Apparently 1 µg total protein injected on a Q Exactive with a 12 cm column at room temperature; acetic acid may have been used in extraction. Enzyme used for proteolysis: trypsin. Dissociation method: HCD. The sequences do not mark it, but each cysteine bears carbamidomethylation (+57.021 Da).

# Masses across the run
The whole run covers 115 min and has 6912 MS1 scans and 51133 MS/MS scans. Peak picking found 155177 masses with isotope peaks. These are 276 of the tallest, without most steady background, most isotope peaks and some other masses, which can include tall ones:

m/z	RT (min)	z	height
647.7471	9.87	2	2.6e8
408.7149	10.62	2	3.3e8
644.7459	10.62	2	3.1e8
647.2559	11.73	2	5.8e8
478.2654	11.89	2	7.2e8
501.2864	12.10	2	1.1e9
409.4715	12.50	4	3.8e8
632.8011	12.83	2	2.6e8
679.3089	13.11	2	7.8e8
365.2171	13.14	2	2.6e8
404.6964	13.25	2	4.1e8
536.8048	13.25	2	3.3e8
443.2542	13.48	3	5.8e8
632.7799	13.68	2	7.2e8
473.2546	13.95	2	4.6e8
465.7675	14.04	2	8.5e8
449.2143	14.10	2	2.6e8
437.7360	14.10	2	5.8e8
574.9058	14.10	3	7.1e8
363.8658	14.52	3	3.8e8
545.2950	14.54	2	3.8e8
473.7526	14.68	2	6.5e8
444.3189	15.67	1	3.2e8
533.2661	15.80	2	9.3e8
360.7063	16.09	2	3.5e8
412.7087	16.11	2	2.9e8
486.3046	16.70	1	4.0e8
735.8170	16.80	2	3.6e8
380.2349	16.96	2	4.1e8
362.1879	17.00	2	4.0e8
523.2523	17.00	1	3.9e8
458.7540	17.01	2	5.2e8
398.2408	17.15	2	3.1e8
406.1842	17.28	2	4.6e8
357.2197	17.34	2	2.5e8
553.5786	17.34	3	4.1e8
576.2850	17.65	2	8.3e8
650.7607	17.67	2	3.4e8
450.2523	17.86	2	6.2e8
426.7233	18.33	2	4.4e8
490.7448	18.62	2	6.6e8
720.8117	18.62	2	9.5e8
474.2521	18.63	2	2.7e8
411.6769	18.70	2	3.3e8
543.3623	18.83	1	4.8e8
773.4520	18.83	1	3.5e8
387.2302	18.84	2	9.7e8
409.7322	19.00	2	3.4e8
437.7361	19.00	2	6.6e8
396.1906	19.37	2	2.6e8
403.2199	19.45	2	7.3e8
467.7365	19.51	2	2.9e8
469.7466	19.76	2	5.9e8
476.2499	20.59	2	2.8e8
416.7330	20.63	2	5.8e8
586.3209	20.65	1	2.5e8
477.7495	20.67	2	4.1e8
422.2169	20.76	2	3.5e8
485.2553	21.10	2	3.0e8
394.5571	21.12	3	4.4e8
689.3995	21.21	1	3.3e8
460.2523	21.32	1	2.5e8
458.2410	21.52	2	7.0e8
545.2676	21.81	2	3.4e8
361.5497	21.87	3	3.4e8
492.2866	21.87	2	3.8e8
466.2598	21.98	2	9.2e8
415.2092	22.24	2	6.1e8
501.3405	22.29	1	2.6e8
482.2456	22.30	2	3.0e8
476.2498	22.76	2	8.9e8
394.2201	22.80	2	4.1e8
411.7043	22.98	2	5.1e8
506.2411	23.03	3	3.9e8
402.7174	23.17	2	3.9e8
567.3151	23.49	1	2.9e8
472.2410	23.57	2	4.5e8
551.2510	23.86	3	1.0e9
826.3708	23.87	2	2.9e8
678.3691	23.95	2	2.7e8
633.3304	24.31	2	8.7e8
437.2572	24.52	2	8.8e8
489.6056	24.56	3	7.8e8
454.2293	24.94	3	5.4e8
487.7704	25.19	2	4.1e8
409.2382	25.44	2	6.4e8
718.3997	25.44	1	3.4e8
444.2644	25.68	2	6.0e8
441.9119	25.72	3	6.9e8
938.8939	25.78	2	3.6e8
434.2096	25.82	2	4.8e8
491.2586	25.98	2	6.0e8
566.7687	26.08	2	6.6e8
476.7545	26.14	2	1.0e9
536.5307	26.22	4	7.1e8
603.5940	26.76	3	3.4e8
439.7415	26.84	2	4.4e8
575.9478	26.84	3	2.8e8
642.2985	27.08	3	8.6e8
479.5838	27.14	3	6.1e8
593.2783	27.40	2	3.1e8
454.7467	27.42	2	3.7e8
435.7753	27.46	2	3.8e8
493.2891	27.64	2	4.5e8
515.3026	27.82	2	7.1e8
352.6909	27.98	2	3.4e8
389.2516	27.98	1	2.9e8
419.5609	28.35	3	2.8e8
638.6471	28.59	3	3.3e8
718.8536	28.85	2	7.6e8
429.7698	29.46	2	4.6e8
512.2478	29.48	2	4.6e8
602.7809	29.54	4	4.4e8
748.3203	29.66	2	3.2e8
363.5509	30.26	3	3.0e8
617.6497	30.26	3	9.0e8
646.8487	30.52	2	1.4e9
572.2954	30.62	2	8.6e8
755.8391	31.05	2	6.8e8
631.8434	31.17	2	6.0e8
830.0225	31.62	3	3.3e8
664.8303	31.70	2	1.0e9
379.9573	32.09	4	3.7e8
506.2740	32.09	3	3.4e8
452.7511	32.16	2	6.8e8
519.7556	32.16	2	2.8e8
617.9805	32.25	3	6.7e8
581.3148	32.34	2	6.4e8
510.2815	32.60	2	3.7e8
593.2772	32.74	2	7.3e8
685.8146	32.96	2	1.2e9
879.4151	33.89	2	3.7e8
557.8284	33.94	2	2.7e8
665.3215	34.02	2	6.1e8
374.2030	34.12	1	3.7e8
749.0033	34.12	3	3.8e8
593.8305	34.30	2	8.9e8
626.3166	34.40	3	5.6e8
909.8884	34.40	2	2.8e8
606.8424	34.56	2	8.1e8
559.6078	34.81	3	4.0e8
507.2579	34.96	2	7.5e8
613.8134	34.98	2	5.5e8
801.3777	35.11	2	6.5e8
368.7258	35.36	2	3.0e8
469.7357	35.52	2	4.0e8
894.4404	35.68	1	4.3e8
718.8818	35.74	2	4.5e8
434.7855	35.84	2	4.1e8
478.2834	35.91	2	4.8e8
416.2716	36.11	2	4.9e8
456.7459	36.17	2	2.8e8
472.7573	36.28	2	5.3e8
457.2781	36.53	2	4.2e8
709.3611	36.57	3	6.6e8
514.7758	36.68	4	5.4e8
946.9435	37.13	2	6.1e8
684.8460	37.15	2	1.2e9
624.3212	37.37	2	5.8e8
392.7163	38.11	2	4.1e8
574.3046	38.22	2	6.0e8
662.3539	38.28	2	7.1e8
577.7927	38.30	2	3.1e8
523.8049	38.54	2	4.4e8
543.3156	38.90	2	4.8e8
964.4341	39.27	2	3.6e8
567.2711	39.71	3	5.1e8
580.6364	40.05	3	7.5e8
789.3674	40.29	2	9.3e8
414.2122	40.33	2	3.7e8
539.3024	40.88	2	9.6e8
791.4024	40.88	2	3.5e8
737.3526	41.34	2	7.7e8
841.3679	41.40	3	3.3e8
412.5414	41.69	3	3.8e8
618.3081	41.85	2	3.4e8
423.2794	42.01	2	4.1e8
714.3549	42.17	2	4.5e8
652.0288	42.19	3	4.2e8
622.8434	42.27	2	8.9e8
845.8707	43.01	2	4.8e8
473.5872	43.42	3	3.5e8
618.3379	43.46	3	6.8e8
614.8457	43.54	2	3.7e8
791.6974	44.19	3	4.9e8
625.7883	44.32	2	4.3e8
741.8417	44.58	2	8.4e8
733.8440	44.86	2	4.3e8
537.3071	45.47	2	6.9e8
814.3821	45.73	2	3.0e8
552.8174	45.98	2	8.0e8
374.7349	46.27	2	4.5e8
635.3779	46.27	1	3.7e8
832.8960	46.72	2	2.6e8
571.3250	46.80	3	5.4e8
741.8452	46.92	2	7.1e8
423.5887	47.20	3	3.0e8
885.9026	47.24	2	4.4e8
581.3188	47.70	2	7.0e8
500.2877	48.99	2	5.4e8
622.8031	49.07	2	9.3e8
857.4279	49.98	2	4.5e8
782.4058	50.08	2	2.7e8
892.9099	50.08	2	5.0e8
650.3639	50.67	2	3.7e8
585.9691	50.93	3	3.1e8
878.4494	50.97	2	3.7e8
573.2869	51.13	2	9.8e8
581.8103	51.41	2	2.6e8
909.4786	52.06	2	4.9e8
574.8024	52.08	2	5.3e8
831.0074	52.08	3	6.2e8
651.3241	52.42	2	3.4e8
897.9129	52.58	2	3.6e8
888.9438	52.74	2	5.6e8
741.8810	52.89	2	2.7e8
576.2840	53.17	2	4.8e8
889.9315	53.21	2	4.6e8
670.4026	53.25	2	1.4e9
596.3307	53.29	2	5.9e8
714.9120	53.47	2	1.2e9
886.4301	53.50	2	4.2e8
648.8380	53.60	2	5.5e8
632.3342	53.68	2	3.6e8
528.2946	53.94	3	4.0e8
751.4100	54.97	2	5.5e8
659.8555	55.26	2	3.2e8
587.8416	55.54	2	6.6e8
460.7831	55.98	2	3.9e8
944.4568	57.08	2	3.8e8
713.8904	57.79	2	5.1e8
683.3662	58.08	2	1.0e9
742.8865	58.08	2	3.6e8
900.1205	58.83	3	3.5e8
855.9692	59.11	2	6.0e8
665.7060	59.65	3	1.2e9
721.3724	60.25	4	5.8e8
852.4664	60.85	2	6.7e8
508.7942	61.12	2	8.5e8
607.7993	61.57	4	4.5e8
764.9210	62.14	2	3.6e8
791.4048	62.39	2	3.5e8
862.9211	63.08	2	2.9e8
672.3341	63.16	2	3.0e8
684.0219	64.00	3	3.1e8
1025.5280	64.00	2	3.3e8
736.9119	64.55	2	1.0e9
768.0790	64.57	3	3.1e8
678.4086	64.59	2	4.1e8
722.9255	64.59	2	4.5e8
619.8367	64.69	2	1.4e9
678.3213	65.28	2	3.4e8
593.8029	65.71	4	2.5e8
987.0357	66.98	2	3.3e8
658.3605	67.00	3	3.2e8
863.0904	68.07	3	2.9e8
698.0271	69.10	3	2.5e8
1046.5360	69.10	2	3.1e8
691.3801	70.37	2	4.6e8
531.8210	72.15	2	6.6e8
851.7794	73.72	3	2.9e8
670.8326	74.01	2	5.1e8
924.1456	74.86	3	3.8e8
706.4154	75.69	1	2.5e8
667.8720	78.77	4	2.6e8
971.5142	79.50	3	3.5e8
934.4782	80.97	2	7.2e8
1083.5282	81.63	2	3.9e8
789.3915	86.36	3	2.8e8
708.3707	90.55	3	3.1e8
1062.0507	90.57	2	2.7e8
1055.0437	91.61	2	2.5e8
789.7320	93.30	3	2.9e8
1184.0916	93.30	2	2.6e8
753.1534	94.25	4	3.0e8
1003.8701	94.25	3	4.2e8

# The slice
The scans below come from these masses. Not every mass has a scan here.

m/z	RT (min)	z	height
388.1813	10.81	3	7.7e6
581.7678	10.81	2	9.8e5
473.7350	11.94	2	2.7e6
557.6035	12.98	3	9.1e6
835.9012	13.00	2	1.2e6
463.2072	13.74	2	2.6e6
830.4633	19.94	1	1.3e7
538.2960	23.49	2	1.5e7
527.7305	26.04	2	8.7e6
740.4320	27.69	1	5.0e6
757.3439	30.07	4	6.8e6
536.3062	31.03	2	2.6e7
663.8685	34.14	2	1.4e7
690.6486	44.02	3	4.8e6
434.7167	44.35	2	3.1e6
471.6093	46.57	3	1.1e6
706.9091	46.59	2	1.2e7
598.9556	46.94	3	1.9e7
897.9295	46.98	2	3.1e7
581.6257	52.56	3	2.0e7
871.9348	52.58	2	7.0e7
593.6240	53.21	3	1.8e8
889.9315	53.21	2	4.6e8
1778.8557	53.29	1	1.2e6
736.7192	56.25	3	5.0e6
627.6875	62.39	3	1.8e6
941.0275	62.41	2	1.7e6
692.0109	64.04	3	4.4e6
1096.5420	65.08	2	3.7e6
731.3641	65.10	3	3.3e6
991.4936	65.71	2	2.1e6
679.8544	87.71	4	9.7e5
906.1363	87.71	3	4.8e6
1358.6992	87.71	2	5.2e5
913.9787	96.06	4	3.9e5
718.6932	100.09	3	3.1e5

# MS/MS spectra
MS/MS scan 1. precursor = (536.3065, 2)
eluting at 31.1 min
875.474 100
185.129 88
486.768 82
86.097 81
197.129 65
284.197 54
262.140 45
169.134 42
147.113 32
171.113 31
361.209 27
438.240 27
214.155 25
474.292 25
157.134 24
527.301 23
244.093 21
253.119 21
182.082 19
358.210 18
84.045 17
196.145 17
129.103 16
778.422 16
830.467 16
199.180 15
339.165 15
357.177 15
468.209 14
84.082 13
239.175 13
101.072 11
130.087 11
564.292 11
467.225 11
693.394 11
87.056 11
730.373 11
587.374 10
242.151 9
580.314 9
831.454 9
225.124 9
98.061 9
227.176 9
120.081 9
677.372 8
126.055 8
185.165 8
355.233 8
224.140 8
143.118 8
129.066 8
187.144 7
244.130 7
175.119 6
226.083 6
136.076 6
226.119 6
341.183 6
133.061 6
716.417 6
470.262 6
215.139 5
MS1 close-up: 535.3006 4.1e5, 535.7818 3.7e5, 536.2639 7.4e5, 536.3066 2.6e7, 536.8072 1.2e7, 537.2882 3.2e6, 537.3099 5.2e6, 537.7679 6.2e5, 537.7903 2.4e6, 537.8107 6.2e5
Proposed sequence: QLNEIIVDK, confident
Peak labels: imm(L/I) (86.097); y2 (262.140); y1 (147.113); y3 (361.209); a2 (214.155); y4 (474.292); prec-H2O++ (527.301); imm(E-H2O) (84.045); y1-H2O (129.103); y7 (830.467); b3-NH3 (339.165); internal-LNE (357.177); b4-NH3 (468.209); imm(K-NH3) (84.082); a1 (101.072); y1-NH3 (130.087); b4-H2O (467.225); b6-H2O (693.394); imm(N) (87.056); y5 (587.374); b2 (242.151); b5-H2O (580.314); b2-NH3 (225.124); b2-H2O (224.140); y2-H2O (244.130); y6 (716.417); internal-LNEI (470.262)

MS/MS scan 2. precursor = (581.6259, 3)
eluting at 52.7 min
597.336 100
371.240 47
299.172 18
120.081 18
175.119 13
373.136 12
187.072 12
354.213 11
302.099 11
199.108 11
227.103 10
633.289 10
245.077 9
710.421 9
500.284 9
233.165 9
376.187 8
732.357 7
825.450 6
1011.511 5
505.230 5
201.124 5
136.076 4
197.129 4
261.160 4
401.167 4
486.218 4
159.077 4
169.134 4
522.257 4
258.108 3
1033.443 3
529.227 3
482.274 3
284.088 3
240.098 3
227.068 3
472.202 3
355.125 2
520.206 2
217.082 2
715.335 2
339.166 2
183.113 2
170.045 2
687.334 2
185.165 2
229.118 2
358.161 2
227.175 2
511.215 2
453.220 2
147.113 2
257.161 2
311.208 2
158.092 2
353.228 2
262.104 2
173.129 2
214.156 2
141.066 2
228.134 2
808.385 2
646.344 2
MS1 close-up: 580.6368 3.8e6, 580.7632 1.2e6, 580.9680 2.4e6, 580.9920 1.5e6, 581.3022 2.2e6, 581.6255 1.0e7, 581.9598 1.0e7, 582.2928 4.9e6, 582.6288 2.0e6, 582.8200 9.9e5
Proposed sequence: FLDEQVGEDLPEPVR, confident
Peak labels: y5 (597.336); y3 (371.240); y5++ (299.172); imm(F) (120.081); y1 (175.119); internal-DEQ (373.136); internal-GE (187.072); y3-NH3 (354.213); internal-GED (302.099); internal-PE-CO (199.108); internal-PE (227.103); b5 (633.289); internal-DE (245.077); y6 (710.421); y4 (500.284); a2 (233.165); b3 (376.187); b6 (732.357); y7 (825.450); y9 (1011.511); b4 (505.230); internal-LD-CO (201.124); internal-PV (197.129); b2 (261.160); internal-VGED (401.167); internal-LDEQ (486.218); internal-GE-CO (159.077); internal-PV-CO (169.134); internal-EQ (258.108); b9 (1033.443); y4-H2O (482.274); internal-GED-H2O (284.088); internal-EQ-H2O (240.098); internal-DE-H2O (227.068); internal-DEQV (472.202); internal-DEQ-H2O (355.125); internal-DE-CO (217.082); b6-NH3 (715.335); internal-LD (229.118); internal-LDE (358.161); y2-NH3 (257.161); y1-NH3 (158.092); y3-H2O (353.228); internal-QV (228.134)

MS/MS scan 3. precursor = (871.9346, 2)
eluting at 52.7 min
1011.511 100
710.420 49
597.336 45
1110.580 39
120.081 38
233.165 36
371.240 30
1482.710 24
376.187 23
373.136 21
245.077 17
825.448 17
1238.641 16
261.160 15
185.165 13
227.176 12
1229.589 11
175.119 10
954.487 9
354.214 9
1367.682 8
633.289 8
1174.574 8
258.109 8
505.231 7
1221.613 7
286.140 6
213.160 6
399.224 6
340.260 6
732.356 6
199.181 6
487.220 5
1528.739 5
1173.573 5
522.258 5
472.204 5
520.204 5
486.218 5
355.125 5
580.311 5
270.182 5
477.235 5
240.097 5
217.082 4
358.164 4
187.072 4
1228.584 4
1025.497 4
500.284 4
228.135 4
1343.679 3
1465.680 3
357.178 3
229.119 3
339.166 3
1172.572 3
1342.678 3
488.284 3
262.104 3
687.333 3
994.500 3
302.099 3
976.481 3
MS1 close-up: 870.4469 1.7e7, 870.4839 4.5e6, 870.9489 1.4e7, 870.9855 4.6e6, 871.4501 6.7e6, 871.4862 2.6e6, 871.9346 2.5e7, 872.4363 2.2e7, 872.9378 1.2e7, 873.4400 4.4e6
Same neutral mass as scan 2, in a different charge state and at about the same time. Shared peaks include scan 2's b6, y1, y3, y4, y5, y6, y7 and y9.
Proposed sequence: FLDEQVGEDLPEPVR, confident
Peak labels: y9 (1011.511); y6 (710.420); y5 (597.336); y10 (1110.580); imm(F) (120.081); a2 (233.165); y3 (371.240); y13 (1482.710); b3 (376.187); internal-DEQ (373.136); internal-DE (245.077); y7 (825.448); y11 (1238.641); b2 (261.160); y1 (175.119); y8 (954.487); y3-NH3 (354.214); y12 (1367.682); b5 (633.289); internal-EQ (258.109); b4 (505.231); y11-NH3 (1221.613); internal-VGE (286.140); b6 (732.356); b4-H2O (487.220); internal-DEQV (472.204); internal-LDEQ (486.218); internal-DEQ-H2O (355.125); y5-NH3 (580.311); a4 (477.235); internal-EQ-H2O (240.097); internal-DE-CO (217.082); internal-GE (187.072); y4 (500.284); internal-QV (228.135); y13-NH3 (1465.680); internal-EQV (357.178); internal-LD (229.119); internal-EQV-H2O (339.166); internal-GED (302.099)

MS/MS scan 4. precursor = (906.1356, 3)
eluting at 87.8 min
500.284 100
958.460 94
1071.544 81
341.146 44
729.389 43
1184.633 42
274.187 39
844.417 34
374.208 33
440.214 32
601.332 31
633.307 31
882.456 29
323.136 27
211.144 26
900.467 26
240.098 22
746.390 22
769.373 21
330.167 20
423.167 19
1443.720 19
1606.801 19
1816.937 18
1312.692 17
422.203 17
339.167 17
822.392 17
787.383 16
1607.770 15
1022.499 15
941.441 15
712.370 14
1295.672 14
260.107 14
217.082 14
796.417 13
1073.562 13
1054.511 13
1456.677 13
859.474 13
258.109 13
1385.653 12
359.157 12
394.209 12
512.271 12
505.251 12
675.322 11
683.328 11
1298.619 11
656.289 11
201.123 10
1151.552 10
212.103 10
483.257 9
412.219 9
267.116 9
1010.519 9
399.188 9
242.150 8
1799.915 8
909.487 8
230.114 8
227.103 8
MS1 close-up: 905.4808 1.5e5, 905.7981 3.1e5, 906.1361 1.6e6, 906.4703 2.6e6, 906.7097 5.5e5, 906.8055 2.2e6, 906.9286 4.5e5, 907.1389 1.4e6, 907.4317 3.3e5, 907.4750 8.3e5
Proposed sequence: EQTVSELLPIYMQLLNDQTPEVR, confident
Peak labels: y4 (500.284); y8 (958.460); y9 (1071.544); b3-H2O (341.146); y6 (729.389); y10 (1184.633); y2 (274.187); y7 (844.417); internal-PIY (374.208); b4-H2O (440.214); y5 (601.332); internal-PIYMQ (633.307); b8-H2O (882.456); internal-LP (211.144); b8 (900.467); b2-H2O (240.098); internal-PIYMQL (746.390); b7-H2O (769.373); internal-SEL (330.167); y12 (1443.720); y13 (1606.801); y15 (1816.937); y11 (1312.692); b7 (787.383); y8-NH3 (941.441); y6-NH3 (712.370); y11-NH3 (1295.672); internal-MQ (260.107); internal-SE (217.082); y9-NH3 (1054.511); b2 (258.109); b3 (359.157); internal-PIYM (505.251); b6-H2O (656.289); internal-TV (201.123); y4-NH3 (483.257); internal-QL (242.150); y15-NH3 (1799.915); a2 (230.114); internal-PE (227.103)

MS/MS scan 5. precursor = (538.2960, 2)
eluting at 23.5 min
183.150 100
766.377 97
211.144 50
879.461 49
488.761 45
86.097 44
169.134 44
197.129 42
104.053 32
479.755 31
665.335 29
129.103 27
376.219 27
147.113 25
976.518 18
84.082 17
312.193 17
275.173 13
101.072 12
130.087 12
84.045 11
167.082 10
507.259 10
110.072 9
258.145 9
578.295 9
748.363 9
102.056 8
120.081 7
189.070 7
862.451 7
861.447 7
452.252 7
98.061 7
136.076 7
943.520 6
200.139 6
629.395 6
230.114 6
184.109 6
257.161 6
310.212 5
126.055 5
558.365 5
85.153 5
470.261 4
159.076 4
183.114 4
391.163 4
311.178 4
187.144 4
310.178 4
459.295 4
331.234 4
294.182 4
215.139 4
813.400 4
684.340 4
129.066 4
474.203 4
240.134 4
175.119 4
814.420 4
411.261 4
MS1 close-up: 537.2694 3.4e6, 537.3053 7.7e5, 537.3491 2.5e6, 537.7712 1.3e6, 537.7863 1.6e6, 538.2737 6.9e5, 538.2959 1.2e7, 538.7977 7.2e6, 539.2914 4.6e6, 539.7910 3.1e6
Proposed sequence: VPLTSAMTQK, confident
Peak labels: internal-PL-CO (183.150); y7 (766.377); internal-PL (211.144); y8 (879.461); y9++ (488.761); imm(L/I) (86.097); a2 (169.134); b2 (197.129); imm(M) (104.053); y9-H2O++ (479.755); y6 (665.335); y1-H2O (129.103); y3 (376.219); y1 (147.113); y9 (976.518); imm(K-NH3) (84.082); internal-PLT (312.193); y2 (275.173); imm(Q) (101.072); y1-NH3 (130.087); imm(Q-NH3) (84.045); y4 (507.259); y2-NH3 (258.145); y5 (578.295); y7-H2O (748.363); y8-H2O isotope (862.451); y8-H2O (861.447); internal-TQ (230.114); y2-H2O (257.161); b3 (310.212); internal-PLTSA (470.261); internal-SA (159.076); internal-TSAM (391.163); internal-LT-CO (187.144); internal-PLT-H2O (294.182); internal-LT (215.139); b4 (411.261)
Probably co-isolated: MGEQAVQLAK (2+, m/z 537.79): b2 (189.070); y3 (331.234); y4 (459.295); y5 (558.365); y6 (629.395); y9 (943.520)

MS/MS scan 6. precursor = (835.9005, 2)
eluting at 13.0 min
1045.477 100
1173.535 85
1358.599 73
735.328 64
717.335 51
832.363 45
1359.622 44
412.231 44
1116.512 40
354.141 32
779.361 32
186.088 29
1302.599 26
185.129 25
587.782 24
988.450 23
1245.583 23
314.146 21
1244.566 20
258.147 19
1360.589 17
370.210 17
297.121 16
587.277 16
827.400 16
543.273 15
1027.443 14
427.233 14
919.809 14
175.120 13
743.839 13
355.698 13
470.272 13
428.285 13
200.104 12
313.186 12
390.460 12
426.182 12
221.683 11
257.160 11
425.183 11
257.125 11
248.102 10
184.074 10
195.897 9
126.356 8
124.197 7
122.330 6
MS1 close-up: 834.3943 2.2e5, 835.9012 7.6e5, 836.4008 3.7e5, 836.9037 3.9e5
Proposed sequence: IAQGGAGAGGVDSSMHQK, confident
Peak labels: y10 (1045.477); y12 (1173.535); y15 (1358.599); y16-NH3++ (735.328); y6 (717.335); y7 (832.363); y3 (412.231); y11 (1116.512); y17++ (779.361); internal-QG (186.088); b2 (185.129); y9 (988.450); internal-AQGG (314.146); y13 (1244.566); y2-NH3 (258.147); b4 (370.210); y12++ (587.277); prec-NH3++ (827.400); y4 (543.273); b5 (427.233); y16++ (743.839); internal-AQ (200.104); b3 (313.186); y2-H2O (257.160); internal-AQG (257.125)

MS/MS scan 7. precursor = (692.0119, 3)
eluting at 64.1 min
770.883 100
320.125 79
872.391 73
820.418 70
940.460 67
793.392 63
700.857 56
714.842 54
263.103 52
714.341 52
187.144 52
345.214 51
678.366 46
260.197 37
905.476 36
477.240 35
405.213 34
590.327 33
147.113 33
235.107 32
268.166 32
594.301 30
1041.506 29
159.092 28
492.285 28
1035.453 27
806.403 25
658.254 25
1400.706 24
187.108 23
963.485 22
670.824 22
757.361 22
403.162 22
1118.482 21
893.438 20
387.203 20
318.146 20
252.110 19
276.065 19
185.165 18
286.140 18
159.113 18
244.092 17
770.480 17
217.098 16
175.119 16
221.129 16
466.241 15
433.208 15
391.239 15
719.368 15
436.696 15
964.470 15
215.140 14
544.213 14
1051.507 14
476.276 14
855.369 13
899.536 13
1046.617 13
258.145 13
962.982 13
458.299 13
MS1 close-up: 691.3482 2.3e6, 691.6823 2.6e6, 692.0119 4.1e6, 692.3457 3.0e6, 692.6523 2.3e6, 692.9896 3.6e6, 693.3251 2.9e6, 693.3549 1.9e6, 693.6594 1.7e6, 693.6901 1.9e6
Proposed sequence: VSVICDPADYDHIISELK, fairly confident
Peak labels: y12++ (700.857); y2 (260.197); y1 (147.113); b3-H2O (268.166); y12 (1400.706); b2 (187.108); a2 (159.113); b17++ (964.470); y4 (476.276)

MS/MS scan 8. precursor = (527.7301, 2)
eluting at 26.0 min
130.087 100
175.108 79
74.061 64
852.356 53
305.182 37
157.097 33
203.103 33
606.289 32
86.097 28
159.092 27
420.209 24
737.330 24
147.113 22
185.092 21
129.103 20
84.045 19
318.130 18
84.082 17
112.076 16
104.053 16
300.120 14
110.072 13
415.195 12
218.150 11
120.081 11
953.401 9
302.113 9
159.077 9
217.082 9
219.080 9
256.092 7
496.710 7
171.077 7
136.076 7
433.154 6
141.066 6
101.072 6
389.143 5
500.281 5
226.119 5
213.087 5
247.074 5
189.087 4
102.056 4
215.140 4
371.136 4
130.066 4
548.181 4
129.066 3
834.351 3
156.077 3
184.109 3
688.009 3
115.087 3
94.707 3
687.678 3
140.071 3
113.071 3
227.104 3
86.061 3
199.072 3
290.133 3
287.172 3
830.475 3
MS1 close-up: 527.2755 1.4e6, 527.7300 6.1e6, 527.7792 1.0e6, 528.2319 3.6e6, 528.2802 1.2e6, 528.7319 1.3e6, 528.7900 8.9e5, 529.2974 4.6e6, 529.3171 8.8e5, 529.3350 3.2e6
Proposed sequence: TTDMWDSAK, confident
Peak labels: y1-NH3 (130.087); a2 (175.108); a1 (74.061); y7 (852.356); y3 (305.182); b2 (203.103); y5 (606.289); imm(W) (159.092); y4 (420.209); y6 (737.330); y1 (147.113); b2-H2O (185.092); y1-H2O (129.103); b3 (318.130); imm(K-NH3) (84.082); imm(M) (104.053); b3-H2O (300.120); y2 (218.150); y8 (953.401); internal-WD (302.113); internal-SA (159.077); internal-TD (217.082); internal-DM-CO (219.080); internal-DMW (433.154); internal-SA-H2O (141.066); internal-WDS (389.143); internal-DM (247.074); internal-TD-CO (189.087); internal-WDS-H2O (371.136); internal-DMWD (548.181); y7-H2O (834.351); internal-TD-H2O (199.072); a3 (290.133); y3-H2O (287.172)

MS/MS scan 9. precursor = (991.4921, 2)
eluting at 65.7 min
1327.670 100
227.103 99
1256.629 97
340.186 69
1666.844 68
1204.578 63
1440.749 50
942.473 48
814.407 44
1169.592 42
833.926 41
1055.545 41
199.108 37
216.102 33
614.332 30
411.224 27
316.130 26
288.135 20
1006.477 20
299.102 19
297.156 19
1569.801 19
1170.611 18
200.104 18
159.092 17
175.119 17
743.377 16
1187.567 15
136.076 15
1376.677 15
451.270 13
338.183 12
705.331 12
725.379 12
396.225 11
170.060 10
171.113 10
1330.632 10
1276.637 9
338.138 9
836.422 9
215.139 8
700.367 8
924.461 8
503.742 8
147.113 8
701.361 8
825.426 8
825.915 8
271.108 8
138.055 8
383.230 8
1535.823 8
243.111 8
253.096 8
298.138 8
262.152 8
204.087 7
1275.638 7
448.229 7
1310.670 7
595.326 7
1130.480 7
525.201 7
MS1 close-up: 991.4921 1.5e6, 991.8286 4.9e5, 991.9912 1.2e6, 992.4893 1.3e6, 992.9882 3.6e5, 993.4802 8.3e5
Proposed sequence: WEPELASNLQAEYLYR, confident
Peak labels: y11 (1327.670); internal-EP (227.103); y10 (1256.629); internal-PEL (340.186); y14 (1666.844); y12 (1440.749); y7 (942.473); y6 (814.407); y9 (1169.592); y14++ (833.926); y8 (1055.545); internal-EP-CO (199.108); y4 (614.332); internal-PELA (411.224); b2 (316.130); a2 (288.135); y13 (1569.801); internal-QA (200.104); imm(W) (159.092); y1 (175.119); y5 (743.377); imm(Y) (136.076); y3 (451.270); y2 (338.183); y7-H2O (924.461)

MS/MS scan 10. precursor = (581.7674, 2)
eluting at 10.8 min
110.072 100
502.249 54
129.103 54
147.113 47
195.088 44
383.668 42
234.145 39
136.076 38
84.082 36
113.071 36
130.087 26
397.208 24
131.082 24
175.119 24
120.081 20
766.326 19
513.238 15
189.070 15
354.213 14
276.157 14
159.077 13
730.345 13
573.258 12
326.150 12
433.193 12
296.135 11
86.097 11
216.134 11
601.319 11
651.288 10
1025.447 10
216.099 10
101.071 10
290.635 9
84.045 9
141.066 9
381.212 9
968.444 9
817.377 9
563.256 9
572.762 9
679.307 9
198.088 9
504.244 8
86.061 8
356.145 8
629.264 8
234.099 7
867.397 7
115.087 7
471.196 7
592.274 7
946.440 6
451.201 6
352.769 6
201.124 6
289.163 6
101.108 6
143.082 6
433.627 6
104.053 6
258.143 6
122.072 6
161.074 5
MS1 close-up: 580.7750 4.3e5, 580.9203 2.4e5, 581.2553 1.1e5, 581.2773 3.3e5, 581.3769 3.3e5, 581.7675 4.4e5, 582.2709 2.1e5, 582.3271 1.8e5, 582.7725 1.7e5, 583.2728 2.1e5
Proposed sequence: HGTHFADYSK, confident
Peak labels: imm(H) (110.072); y1-H2O (129.103); y1 (147.113); b2 (195.088); b7++ (383.668); y2 (234.145); imm(Y) (136.076); imm(K-NH3) (84.082); y1-NH3 (130.087); y3 (397.208); internal-GT-CO (131.082); imm(F) (120.081); b7 (766.326); y9++ (513.238); internal-GT (159.077); y6 (730.345); prec-NH3++ (573.258); b6++ (326.150); b4 (433.193); b3 (296.135); y2-H2O (216.134); b5++ (290.635); internal-GT-H2O (141.066); y8 (968.444); prec-H2O++ (572.762); y7 (867.397); internal-HFAD (471.196); imm(K) (101.108)

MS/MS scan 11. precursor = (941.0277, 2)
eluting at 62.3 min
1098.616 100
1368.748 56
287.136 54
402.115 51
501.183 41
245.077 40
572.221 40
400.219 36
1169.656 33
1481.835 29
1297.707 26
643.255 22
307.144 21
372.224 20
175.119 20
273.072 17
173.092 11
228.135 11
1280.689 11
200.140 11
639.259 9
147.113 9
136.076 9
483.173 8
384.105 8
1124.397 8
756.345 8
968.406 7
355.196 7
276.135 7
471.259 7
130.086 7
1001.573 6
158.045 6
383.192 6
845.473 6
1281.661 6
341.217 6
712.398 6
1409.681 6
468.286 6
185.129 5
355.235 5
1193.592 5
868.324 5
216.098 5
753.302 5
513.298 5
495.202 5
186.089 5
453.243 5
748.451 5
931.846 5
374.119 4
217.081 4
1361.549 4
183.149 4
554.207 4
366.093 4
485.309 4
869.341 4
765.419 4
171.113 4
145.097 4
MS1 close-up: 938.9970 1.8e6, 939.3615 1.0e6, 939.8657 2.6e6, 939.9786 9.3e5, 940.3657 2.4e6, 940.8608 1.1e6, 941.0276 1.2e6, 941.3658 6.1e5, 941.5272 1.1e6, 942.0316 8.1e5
Proposed sequence: TANIIAQAPGVEVLTLDR, confident
Peak labels: y10 (1098.616); y13 (1368.748); b3 (287.136); b4 (400.219); y11 (1169.656); y14 (1481.835); y12 (1297.707); a4 (372.224); y1 (175.119); b2 (173.092); internal-NI (228.135); y12-NH3 (1280.689); internal-NI-CO (200.140); y9 (1001.573); b4-NH3 (383.192); y7 (845.473); internal-NII (341.217); b7 (712.398); internal-IA (185.129); b5 (513.298); internal-AN (186.089); a5 (485.309); b8-H2O (765.419); a2 (145.097)

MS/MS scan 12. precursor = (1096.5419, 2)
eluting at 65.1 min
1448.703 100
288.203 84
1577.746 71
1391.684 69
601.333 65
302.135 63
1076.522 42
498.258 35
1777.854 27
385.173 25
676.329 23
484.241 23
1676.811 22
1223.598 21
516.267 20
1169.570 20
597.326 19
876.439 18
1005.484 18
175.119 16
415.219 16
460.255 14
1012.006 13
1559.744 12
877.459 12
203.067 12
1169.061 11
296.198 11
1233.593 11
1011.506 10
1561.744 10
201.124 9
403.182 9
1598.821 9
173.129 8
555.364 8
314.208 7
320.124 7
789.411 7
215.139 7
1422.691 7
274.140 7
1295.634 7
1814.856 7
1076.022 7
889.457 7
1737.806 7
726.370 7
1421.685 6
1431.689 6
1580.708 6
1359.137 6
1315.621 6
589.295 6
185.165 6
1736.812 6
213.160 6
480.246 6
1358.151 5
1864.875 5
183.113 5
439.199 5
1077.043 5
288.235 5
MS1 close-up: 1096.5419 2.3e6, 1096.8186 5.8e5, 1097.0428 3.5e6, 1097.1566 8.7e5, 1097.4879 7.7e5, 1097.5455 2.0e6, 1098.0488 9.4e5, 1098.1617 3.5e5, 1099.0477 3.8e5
Proposed sequence: SDVITVEGPAFAESISEGDIR, confident
Peak labels: y14 (1448.703); y2 (288.203); y15 (1577.746); y13 (1391.684); b3 (302.135); y10 (1076.522); b5-H2O (498.258); y17 (1777.854); y6 (676.329); y16 (1676.811); y11 (1223.598); b5 (516.267); b6-H2O (597.326); y8 (876.439); y9 (1005.484); y1 (175.119); b4 (415.219); y4 (460.255); y15-H2O (1559.744); b2 (203.067); internal-VIT-H2O (296.198); internal-TV (201.124); internal-TV-CO (173.129); internal-VIT (314.208); y7 (789.411); internal-IT (215.139); a3 (274.140); b7-H2O (726.370); y14-NH3 (1431.689); y5 (589.295); internal-VI-CO (185.165); internal-VI (213.160); internal-TV-H2O (183.113)

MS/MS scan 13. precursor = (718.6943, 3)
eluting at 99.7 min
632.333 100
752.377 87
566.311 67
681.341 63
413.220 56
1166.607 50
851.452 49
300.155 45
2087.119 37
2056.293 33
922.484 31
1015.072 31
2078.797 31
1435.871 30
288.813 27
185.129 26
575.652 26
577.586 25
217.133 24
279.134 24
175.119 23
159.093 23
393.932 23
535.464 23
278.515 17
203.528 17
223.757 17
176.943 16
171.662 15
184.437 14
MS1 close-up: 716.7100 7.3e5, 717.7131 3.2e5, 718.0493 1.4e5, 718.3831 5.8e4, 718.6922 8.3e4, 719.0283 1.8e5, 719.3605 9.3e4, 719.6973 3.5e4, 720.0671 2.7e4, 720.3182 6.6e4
Proposed sequence: LADVSEEFPPFAVADMLFR, confident
Peak labels: y11++ (632.333); y6 (752.377); y4 (566.311); y5 (681.341); internal-PPFA (413.220); y10 (1166.607); y7 (851.452); b3 (300.155); y8 (922.484); b2 (185.129); y1 (175.119)

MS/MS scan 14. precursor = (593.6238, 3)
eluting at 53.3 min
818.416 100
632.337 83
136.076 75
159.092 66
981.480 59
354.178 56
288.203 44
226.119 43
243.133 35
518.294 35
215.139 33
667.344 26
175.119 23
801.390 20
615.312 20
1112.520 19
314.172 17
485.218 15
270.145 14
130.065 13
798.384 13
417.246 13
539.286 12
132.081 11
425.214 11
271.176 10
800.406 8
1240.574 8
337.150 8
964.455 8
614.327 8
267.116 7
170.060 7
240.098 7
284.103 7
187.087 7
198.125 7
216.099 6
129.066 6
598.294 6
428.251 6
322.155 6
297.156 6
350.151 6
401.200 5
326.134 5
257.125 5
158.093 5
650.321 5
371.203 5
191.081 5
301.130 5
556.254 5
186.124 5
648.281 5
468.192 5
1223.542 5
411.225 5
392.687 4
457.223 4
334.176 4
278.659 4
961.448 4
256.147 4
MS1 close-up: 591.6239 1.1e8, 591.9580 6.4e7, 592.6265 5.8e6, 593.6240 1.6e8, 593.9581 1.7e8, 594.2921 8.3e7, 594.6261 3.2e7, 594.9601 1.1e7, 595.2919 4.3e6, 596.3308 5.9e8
Proposed sequence: LEAPQQMYWNTELR, confident
Peak labels: y6 (818.416); y5 (632.337); imm(Y) (136.076); imm(W) (159.092); y7 (981.480); internal-PQQ (354.178); y2 (288.203); internal-PQ (226.119); b2 (243.133); y4 (518.294); a2 (215.139); b6 (667.344); y1 (175.119); y6-NH3 (801.390); y5-NH3 (615.312); y8 (1112.520); b3 (314.172); internal-PQQM (485.218); b7 (798.384); y3 (417.246); b5 (539.286); internal-APQQ (425.214); y2-NH3 (271.176); y6-H2O (800.406); y9 (1240.574); y7-NH3 (964.455); y5-H2O (614.327); internal-PQ-CO (198.125); internal-NT (216.099); internal-YW-CO (322.155); internal-APQ (297.156); internal-YW (350.151); y6-NH3++ (401.200); internal-QQ (257.125); y1-NH3 (158.093); b6-NH3 (650.321); internal-WN (301.130); internal-PQQMY (648.281); b4 (411.225); b8 (961.448)

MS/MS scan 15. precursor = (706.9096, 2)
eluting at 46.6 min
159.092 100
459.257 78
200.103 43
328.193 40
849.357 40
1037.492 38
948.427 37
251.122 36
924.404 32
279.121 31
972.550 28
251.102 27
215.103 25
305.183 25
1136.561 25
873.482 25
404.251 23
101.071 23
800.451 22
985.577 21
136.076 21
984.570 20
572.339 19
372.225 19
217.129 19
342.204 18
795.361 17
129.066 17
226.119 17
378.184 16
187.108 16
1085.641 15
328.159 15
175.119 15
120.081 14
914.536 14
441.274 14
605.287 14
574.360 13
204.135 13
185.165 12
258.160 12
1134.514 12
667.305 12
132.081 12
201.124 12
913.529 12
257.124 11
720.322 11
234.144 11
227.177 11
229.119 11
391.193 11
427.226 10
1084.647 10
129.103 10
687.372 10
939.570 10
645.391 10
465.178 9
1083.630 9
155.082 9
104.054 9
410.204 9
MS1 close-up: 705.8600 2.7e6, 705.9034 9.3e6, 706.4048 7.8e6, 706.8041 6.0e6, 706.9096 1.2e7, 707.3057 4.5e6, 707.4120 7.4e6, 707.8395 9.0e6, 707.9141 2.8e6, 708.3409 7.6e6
Proposed sequence: VDILVNNAGIVTGK, confident
Peak labels: b3 (328.193); y10 (972.550); b2 (215.103); y3 (305.183); y9 (873.482); y4 (404.251); a2 (187.108); y11 (1085.641); b4 (441.274); y6 (574.360); y2 (204.135); y1-H2O (129.103); y7 (645.391)
Probably co-isolated: DYWVEDVDESR (2+, m/z 706.80): y1 (175.119); y3 (391.193); b3 (465.178); y5 (605.287); y6 (720.322); y7 (849.357); y8 (948.427); y9 (1134.514)

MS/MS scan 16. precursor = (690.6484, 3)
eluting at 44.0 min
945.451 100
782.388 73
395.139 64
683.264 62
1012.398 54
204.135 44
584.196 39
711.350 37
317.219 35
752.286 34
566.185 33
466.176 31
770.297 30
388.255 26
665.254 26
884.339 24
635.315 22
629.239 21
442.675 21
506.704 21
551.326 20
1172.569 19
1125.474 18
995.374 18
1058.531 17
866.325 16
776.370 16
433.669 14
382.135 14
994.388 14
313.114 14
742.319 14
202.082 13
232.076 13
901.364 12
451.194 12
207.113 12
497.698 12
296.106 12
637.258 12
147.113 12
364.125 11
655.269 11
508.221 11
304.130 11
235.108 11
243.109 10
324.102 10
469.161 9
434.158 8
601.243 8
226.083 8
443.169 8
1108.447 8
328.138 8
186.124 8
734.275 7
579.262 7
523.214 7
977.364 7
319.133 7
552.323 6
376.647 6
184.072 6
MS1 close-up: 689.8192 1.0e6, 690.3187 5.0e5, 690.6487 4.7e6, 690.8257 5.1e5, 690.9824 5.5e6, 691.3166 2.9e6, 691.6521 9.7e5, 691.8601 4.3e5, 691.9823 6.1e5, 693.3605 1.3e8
Proposed sequence: EDHSDVSNQLYACYAIGK, confident
Peak labels: y8 (945.451); y7 (782.388); internal-YAC (395.139); b6 (683.264); b9 (1012.398); y2 (204.135); b5 (584.196); y6 (711.350); y3 (317.219); b7-H2O (752.286); b5-H2O (566.185); internal-ACYA (466.176); b7 (770.297); y4 (388.255); b6-H2O (665.254); b8 (884.339); b8++ (442.675); b9++ (506.704); b10 (1125.474); b9-NH3 (995.374); y9 (1058.531); b8-H2O (866.325); b8-H2O++ (433.669); b3 (382.135); b9-H2O (994.388); internal-SN (202.082); internal-AC (232.076); internal-YA-CO (207.113); b9-H2O++ (497.698); internal-CY-CO (296.106); y1 (147.113); b3-H2O (364.125); a6 (655.269); internal-LYAC (508.221); internal-YA (235.108); internal-NQ (243.109); internal-CY (324.102); b8-NH3++ (434.158); b4-H2O++ (226.083); b10-NH3 (1108.447); y2-H2O (186.124); b7-H2O++ (376.647); internal-SN-H2O (184.072)

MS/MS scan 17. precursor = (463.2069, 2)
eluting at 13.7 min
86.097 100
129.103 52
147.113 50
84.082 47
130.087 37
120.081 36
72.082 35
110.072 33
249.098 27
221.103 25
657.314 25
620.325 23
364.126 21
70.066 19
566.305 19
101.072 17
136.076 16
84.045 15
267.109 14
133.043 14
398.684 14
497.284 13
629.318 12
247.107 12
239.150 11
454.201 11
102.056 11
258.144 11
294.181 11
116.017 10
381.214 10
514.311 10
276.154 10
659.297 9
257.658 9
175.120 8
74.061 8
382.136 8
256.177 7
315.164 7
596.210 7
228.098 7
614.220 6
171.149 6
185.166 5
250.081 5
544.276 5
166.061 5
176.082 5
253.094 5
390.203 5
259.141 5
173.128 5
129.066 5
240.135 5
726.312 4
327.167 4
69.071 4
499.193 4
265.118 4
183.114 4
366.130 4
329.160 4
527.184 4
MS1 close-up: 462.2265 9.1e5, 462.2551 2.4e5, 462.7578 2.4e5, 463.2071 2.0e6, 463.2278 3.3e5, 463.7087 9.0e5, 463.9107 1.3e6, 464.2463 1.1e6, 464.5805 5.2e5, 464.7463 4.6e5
Proposed sequence: EHDYSFK, confident
Peak labels: y1-H2O (129.103); y1 (147.113); imm(K-NH3) (84.082); y1-NH3 (130.087); imm(F) (120.081); imm(H) (110.072); b2-H2O (249.098); b3-H2O (364.126); imm(Y) (136.076); imm(E-H2O) (84.045); b2 (267.109); y6++ (398.684); prec-H2O++ (454.201); a1 (102.056); y2 (294.181); y3 (381.214); y5 (659.297); b3 (382.136); b5-H2O (614.220); y4 (544.276); internal-DYS (366.130); b4-H2O (527.184)

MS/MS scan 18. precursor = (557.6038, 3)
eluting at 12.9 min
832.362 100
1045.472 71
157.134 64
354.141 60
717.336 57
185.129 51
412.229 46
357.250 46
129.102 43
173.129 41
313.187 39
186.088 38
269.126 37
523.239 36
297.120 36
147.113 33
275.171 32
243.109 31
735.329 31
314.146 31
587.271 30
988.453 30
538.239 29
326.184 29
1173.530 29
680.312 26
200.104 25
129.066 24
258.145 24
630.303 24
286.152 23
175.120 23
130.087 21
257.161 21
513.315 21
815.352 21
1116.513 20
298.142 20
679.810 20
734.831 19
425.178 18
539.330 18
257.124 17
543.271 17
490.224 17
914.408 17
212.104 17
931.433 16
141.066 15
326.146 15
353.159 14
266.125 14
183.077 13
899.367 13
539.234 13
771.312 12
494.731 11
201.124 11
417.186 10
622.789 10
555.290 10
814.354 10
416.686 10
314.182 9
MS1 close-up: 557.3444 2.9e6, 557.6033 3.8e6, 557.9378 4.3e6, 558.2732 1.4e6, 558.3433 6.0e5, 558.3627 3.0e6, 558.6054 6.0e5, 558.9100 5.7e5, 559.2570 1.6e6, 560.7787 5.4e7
Same neutral mass as scan 6, in a different charge state and at about the same time. Recurring here: scan 6's y4, y6, y7, y9, y10, y11, y12 and y12++.
Proposed sequence: IAQGGAGAGGVDSSMHQK, confident
Peak labels: y7 (832.362); y10 (1045.472); a2 (157.134); y6 (717.336); b2 (185.129); y3 (412.229); y1-H2O (129.102); b3 (313.187); internal-QG (186.088); y10++ (523.239); y1 (147.113); y2 (275.171); internal-QGG (243.109); y16-NH3++ (735.329); internal-AQGG (314.146); y12++ (587.271); y9 (988.453); y12 (1173.530); y15++ isotope (680.312); internal-AQ (200.104); internal-GA (129.066); y2-NH3 (258.145); y5 (630.303); y1-NH3 (130.087); y2-H2O (257.161); y11 (1116.513); y15++ (679.810); y16-H2O++ (734.831); internal-AQG (257.124); y4 (543.271); y8-NH3 (914.408); y8 (931.433); internal-HQ (266.125); y9++ (494.731); y7++ isotope (417.186); y13++ (622.789); b7 (555.290); y7-H2O (814.354); y7++ (416.686)

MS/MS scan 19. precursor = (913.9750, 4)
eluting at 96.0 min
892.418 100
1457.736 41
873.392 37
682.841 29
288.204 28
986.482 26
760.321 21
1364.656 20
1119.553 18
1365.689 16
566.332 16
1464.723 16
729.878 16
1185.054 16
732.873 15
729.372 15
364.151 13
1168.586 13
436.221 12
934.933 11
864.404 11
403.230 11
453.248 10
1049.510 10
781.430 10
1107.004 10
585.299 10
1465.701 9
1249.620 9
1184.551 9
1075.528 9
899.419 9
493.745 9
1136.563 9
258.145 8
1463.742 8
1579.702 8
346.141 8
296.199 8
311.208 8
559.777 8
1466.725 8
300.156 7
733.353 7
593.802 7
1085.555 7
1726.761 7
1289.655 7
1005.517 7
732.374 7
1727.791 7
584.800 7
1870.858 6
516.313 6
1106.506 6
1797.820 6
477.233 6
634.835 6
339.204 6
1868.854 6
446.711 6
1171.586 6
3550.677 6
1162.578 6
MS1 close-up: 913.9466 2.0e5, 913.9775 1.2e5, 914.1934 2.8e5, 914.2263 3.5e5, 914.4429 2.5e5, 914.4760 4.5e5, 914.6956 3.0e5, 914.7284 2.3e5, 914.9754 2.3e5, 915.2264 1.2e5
Proposed sequence: DTFLKPDFTALDVIAFGSSGIPAGINIPNYDDIR, fairly confident
Peak labels: y7 (892.418); y13 (1457.736); b12++ (682.841); y2 (288.204); y9 (1119.553); internal-PAGINI (566.332); y13++ isotope (729.878); y13++ (729.372); b3 (364.151); y3 (403.230); internal-PAGIN (453.248); b10 (1136.563); internal-SGI (258.145); b13 (1463.742); b3-H2O (346.141); b10-H2O++ (559.777); internal-ALD (300.156); y11 (1289.655); b13++ (732.374); b4 (477.233); internal-GIPA (339.204); y7++ (446.711)

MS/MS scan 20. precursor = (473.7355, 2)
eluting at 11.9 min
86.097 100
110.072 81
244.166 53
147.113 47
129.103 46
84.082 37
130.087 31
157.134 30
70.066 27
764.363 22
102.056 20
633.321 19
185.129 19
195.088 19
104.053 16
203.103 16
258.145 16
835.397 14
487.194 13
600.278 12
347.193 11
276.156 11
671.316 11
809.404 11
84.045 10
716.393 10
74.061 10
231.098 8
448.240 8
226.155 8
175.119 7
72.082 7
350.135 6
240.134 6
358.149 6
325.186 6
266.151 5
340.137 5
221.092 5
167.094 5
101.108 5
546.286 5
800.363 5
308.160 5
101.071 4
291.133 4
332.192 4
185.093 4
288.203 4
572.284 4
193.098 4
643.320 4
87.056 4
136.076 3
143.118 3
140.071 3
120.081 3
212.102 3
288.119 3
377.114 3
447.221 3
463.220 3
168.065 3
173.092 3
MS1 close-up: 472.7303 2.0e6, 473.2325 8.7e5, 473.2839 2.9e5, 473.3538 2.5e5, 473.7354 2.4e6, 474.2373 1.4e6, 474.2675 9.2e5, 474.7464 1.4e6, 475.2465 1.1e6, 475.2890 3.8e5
Proposed sequence: HGYELAEK, confident
Peak labels: imm(L/I) (86.097); imm(H) (110.072); y1 (147.113); y1-H2O (129.103); imm(K-NH3) (84.082); y1-NH3 (130.087); internal-LA-CO (157.134); imm(E) (102.056); internal-LA (185.129); b2 (195.088); y2-H2O (258.145); b4 (487.194); b5 (600.278); y3 (347.193); y2 (276.156); b6 (671.316); y7 (809.404); imm(E-H2O) (84.045); internal-GYE (350.135); b3 (358.149); b3-H2O (340.137); internal-GY (221.092); a2 (167.094); imm(K) (101.108); b7 (800.363); a5 (572.284); internal-GY-CO (193.098); a6 (643.320); imm(Y) (136.076); internal-GYEL (463.220)

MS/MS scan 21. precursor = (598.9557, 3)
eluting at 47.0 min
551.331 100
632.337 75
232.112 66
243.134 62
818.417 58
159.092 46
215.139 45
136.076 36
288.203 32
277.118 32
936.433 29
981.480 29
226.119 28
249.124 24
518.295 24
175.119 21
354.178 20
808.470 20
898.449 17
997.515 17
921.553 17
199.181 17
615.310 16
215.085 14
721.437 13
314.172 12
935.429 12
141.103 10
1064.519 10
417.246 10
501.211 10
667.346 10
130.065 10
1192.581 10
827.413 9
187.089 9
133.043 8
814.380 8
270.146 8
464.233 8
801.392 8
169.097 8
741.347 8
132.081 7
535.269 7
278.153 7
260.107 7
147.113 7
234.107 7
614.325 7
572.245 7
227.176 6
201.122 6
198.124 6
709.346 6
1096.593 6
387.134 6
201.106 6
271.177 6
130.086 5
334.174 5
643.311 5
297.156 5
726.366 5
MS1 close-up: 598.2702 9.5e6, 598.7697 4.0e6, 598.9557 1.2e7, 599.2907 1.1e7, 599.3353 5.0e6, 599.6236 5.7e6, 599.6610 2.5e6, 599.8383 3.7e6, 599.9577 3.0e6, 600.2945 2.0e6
Compared with scan 14, this peptide measures about 16.00 Da heavier. The peaks in common include scan 14's b6, y1, y2, y3, y4, y5, y6 and y7. Shifted by that mass: that scan's b7 to 814.380.
Proposed sequence: LEAPQQM(+15.99)YWNTELR, confident
Peak labels: y5 (632.337); b2 (243.134); y6 (818.417); imm(W) (159.092); a2 (215.139); imm(Y) (136.076); y2 (288.203); y7 (981.480); internal-PQ (226.119); y4 (518.295); y1 (175.119); internal-PQQ (354.178); y5-NH3 (615.310); b3 (314.172); internal-AP-CO (141.103); y8-CH4SO (1064.519); y3 (417.246); internal-PQQM(+15.99) (501.211); b6 (667.346); y9-CH4SO (1192.581); b7 (814.380); y6-NH3 (801.392); internal-AP (169.097); y11++ (741.347); y5-H2O (614.325); internal-PQ-CO (198.124); y11-CH4SO++ (709.346); y2-NH3 (271.177); internal-APQ (297.156)

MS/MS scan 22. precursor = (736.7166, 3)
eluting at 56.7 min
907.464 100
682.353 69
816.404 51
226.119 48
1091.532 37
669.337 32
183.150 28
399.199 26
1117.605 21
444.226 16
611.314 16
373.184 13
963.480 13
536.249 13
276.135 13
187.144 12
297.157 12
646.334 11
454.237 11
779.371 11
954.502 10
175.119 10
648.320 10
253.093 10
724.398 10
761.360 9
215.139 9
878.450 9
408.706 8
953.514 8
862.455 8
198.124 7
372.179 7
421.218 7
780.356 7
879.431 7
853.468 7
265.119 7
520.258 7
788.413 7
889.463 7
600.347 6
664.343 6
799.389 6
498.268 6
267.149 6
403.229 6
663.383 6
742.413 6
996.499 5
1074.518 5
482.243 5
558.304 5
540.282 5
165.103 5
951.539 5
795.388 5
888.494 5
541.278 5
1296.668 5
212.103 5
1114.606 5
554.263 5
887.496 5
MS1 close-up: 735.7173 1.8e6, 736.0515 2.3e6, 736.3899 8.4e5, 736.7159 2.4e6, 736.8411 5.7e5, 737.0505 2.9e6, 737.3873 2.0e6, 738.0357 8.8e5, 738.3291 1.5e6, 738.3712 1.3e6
Proposed sequence: FPQAPQFFQPIPQPSVHDK, leaning; alternatively PFQAPQFFQPIPQPSVHDK, doubtful
Two adjacent residues could be the other way round.
Peak labels, assuming the first: y8 (907.464); y6 (682.353); b7 (816.404); internal-PQ (226.119); b9 (1091.532); b6 (669.337); y3 (399.199); y10 (1117.605); b4 (444.226); b3 (373.184); b8 (963.480); internal-PSVHD (536.249); internal-QF (276.135); internal-PQA (297.157); internal-PQPSVH (646.334); y8++ (454.237); internal-PQFFQ (648.320); internal-HD (253.093); internal-PQ-CO (198.124); internal-PSVH (421.218); internal-PQFF (520.258); a7 (788.413); y6-H2O (664.343); y4 (498.268); b5 (541.278)

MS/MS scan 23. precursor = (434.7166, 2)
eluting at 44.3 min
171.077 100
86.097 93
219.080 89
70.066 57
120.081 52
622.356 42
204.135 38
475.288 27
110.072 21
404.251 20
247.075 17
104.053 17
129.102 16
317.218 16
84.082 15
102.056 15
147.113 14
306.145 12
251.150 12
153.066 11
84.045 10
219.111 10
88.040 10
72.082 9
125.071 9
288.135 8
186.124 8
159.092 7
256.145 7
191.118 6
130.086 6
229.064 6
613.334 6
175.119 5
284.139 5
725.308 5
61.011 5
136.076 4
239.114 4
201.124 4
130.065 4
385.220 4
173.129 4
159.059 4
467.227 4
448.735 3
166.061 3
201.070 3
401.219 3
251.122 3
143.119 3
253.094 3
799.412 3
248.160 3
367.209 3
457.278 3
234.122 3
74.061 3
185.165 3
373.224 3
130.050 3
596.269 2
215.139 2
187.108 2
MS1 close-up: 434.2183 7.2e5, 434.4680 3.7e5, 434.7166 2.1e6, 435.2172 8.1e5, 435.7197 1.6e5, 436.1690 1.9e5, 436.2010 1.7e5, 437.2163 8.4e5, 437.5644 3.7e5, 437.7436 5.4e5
Proposed sequence: DMFASLGK, confident
Peak labels: imm(L/I) (86.097); a2 (219.080); imm(F) (120.081); y6 (622.356); y2 (204.135); y5 (475.288); y4 (404.251); b2 (247.075); imm(M) (104.053); y1-H2O (129.102); y3 (317.218); imm(K-NH3) (84.082); y1 (147.113); internal-FAS (306.145); internal-FA (219.111); a1 (88.040); internal-FAS-H2O (288.135); y2-H2O (186.124); internal-FA-CO (191.118); y1-NH3 (130.086); b2-H2O (229.064); internal-SL (201.124); internal-SL-CO (173.129); y5-H2O (457.278); y2-NH3 (187.108)

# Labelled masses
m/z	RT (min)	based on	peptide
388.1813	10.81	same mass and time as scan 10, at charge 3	HGTHFADYSK
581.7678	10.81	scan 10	HGTHFADYSK
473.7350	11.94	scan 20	HGYELAEK
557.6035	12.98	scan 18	IAQGGAGAGGVDSSMHQK
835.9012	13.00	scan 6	IAQGGAGAGGVDSSMHQK
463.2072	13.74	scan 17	EHDYSFK
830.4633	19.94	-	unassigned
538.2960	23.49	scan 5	VPLTSAMTQK
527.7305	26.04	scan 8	TTDMWDSAK
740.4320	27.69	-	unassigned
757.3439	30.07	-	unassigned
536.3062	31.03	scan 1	QLNEIIVDK
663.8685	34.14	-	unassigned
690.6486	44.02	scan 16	EDHSDVSNQLYACYAIGK
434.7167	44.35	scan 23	DMFASLGK
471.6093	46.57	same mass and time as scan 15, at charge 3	VDILVNNAGIVTGK
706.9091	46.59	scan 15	VDILVNNAGIVTGK
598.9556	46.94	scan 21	LEAPQQM(+15.99)YWNTELR
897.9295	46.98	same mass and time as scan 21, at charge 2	LEAPQQM(+15.99)YWNTELR
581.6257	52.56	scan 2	FLDEQVGEDLPEPVR
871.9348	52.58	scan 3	FLDEQVGEDLPEPVR
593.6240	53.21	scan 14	LEAPQQMYWNTELR
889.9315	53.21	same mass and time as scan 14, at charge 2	LEAPQQMYWNTELR
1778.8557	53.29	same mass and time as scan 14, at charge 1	LEAPQQMYWNTELR
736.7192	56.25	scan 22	FPQAPQFFQPIPQPSVHDK (uncertain)
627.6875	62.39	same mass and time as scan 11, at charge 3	TANIIAQAPGVEVLTLDR
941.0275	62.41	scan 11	TANIIAQAPGVEVLTLDR
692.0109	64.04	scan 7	VSVICDPADYDHIISELK
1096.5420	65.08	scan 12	SDVITVEGPAFAESISEGDIR
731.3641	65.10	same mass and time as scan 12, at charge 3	SDVITVEGPAFAESISEGDIR
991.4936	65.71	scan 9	WEPELASNLQAEYLYR
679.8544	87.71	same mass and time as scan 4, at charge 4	EQTVSELLPIYMQLLNDQTPEVR
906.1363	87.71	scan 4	EQTVSELLPIYMQLLNDQTPEVR
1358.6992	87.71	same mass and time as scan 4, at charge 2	EQTVSELLPIYMQLLNDQTPEVR
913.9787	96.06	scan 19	DTFLKPDFTALDVIAFGSSGIPAGINIPNYDDIR
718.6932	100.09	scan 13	LADVSEEFPPFAVADMLFR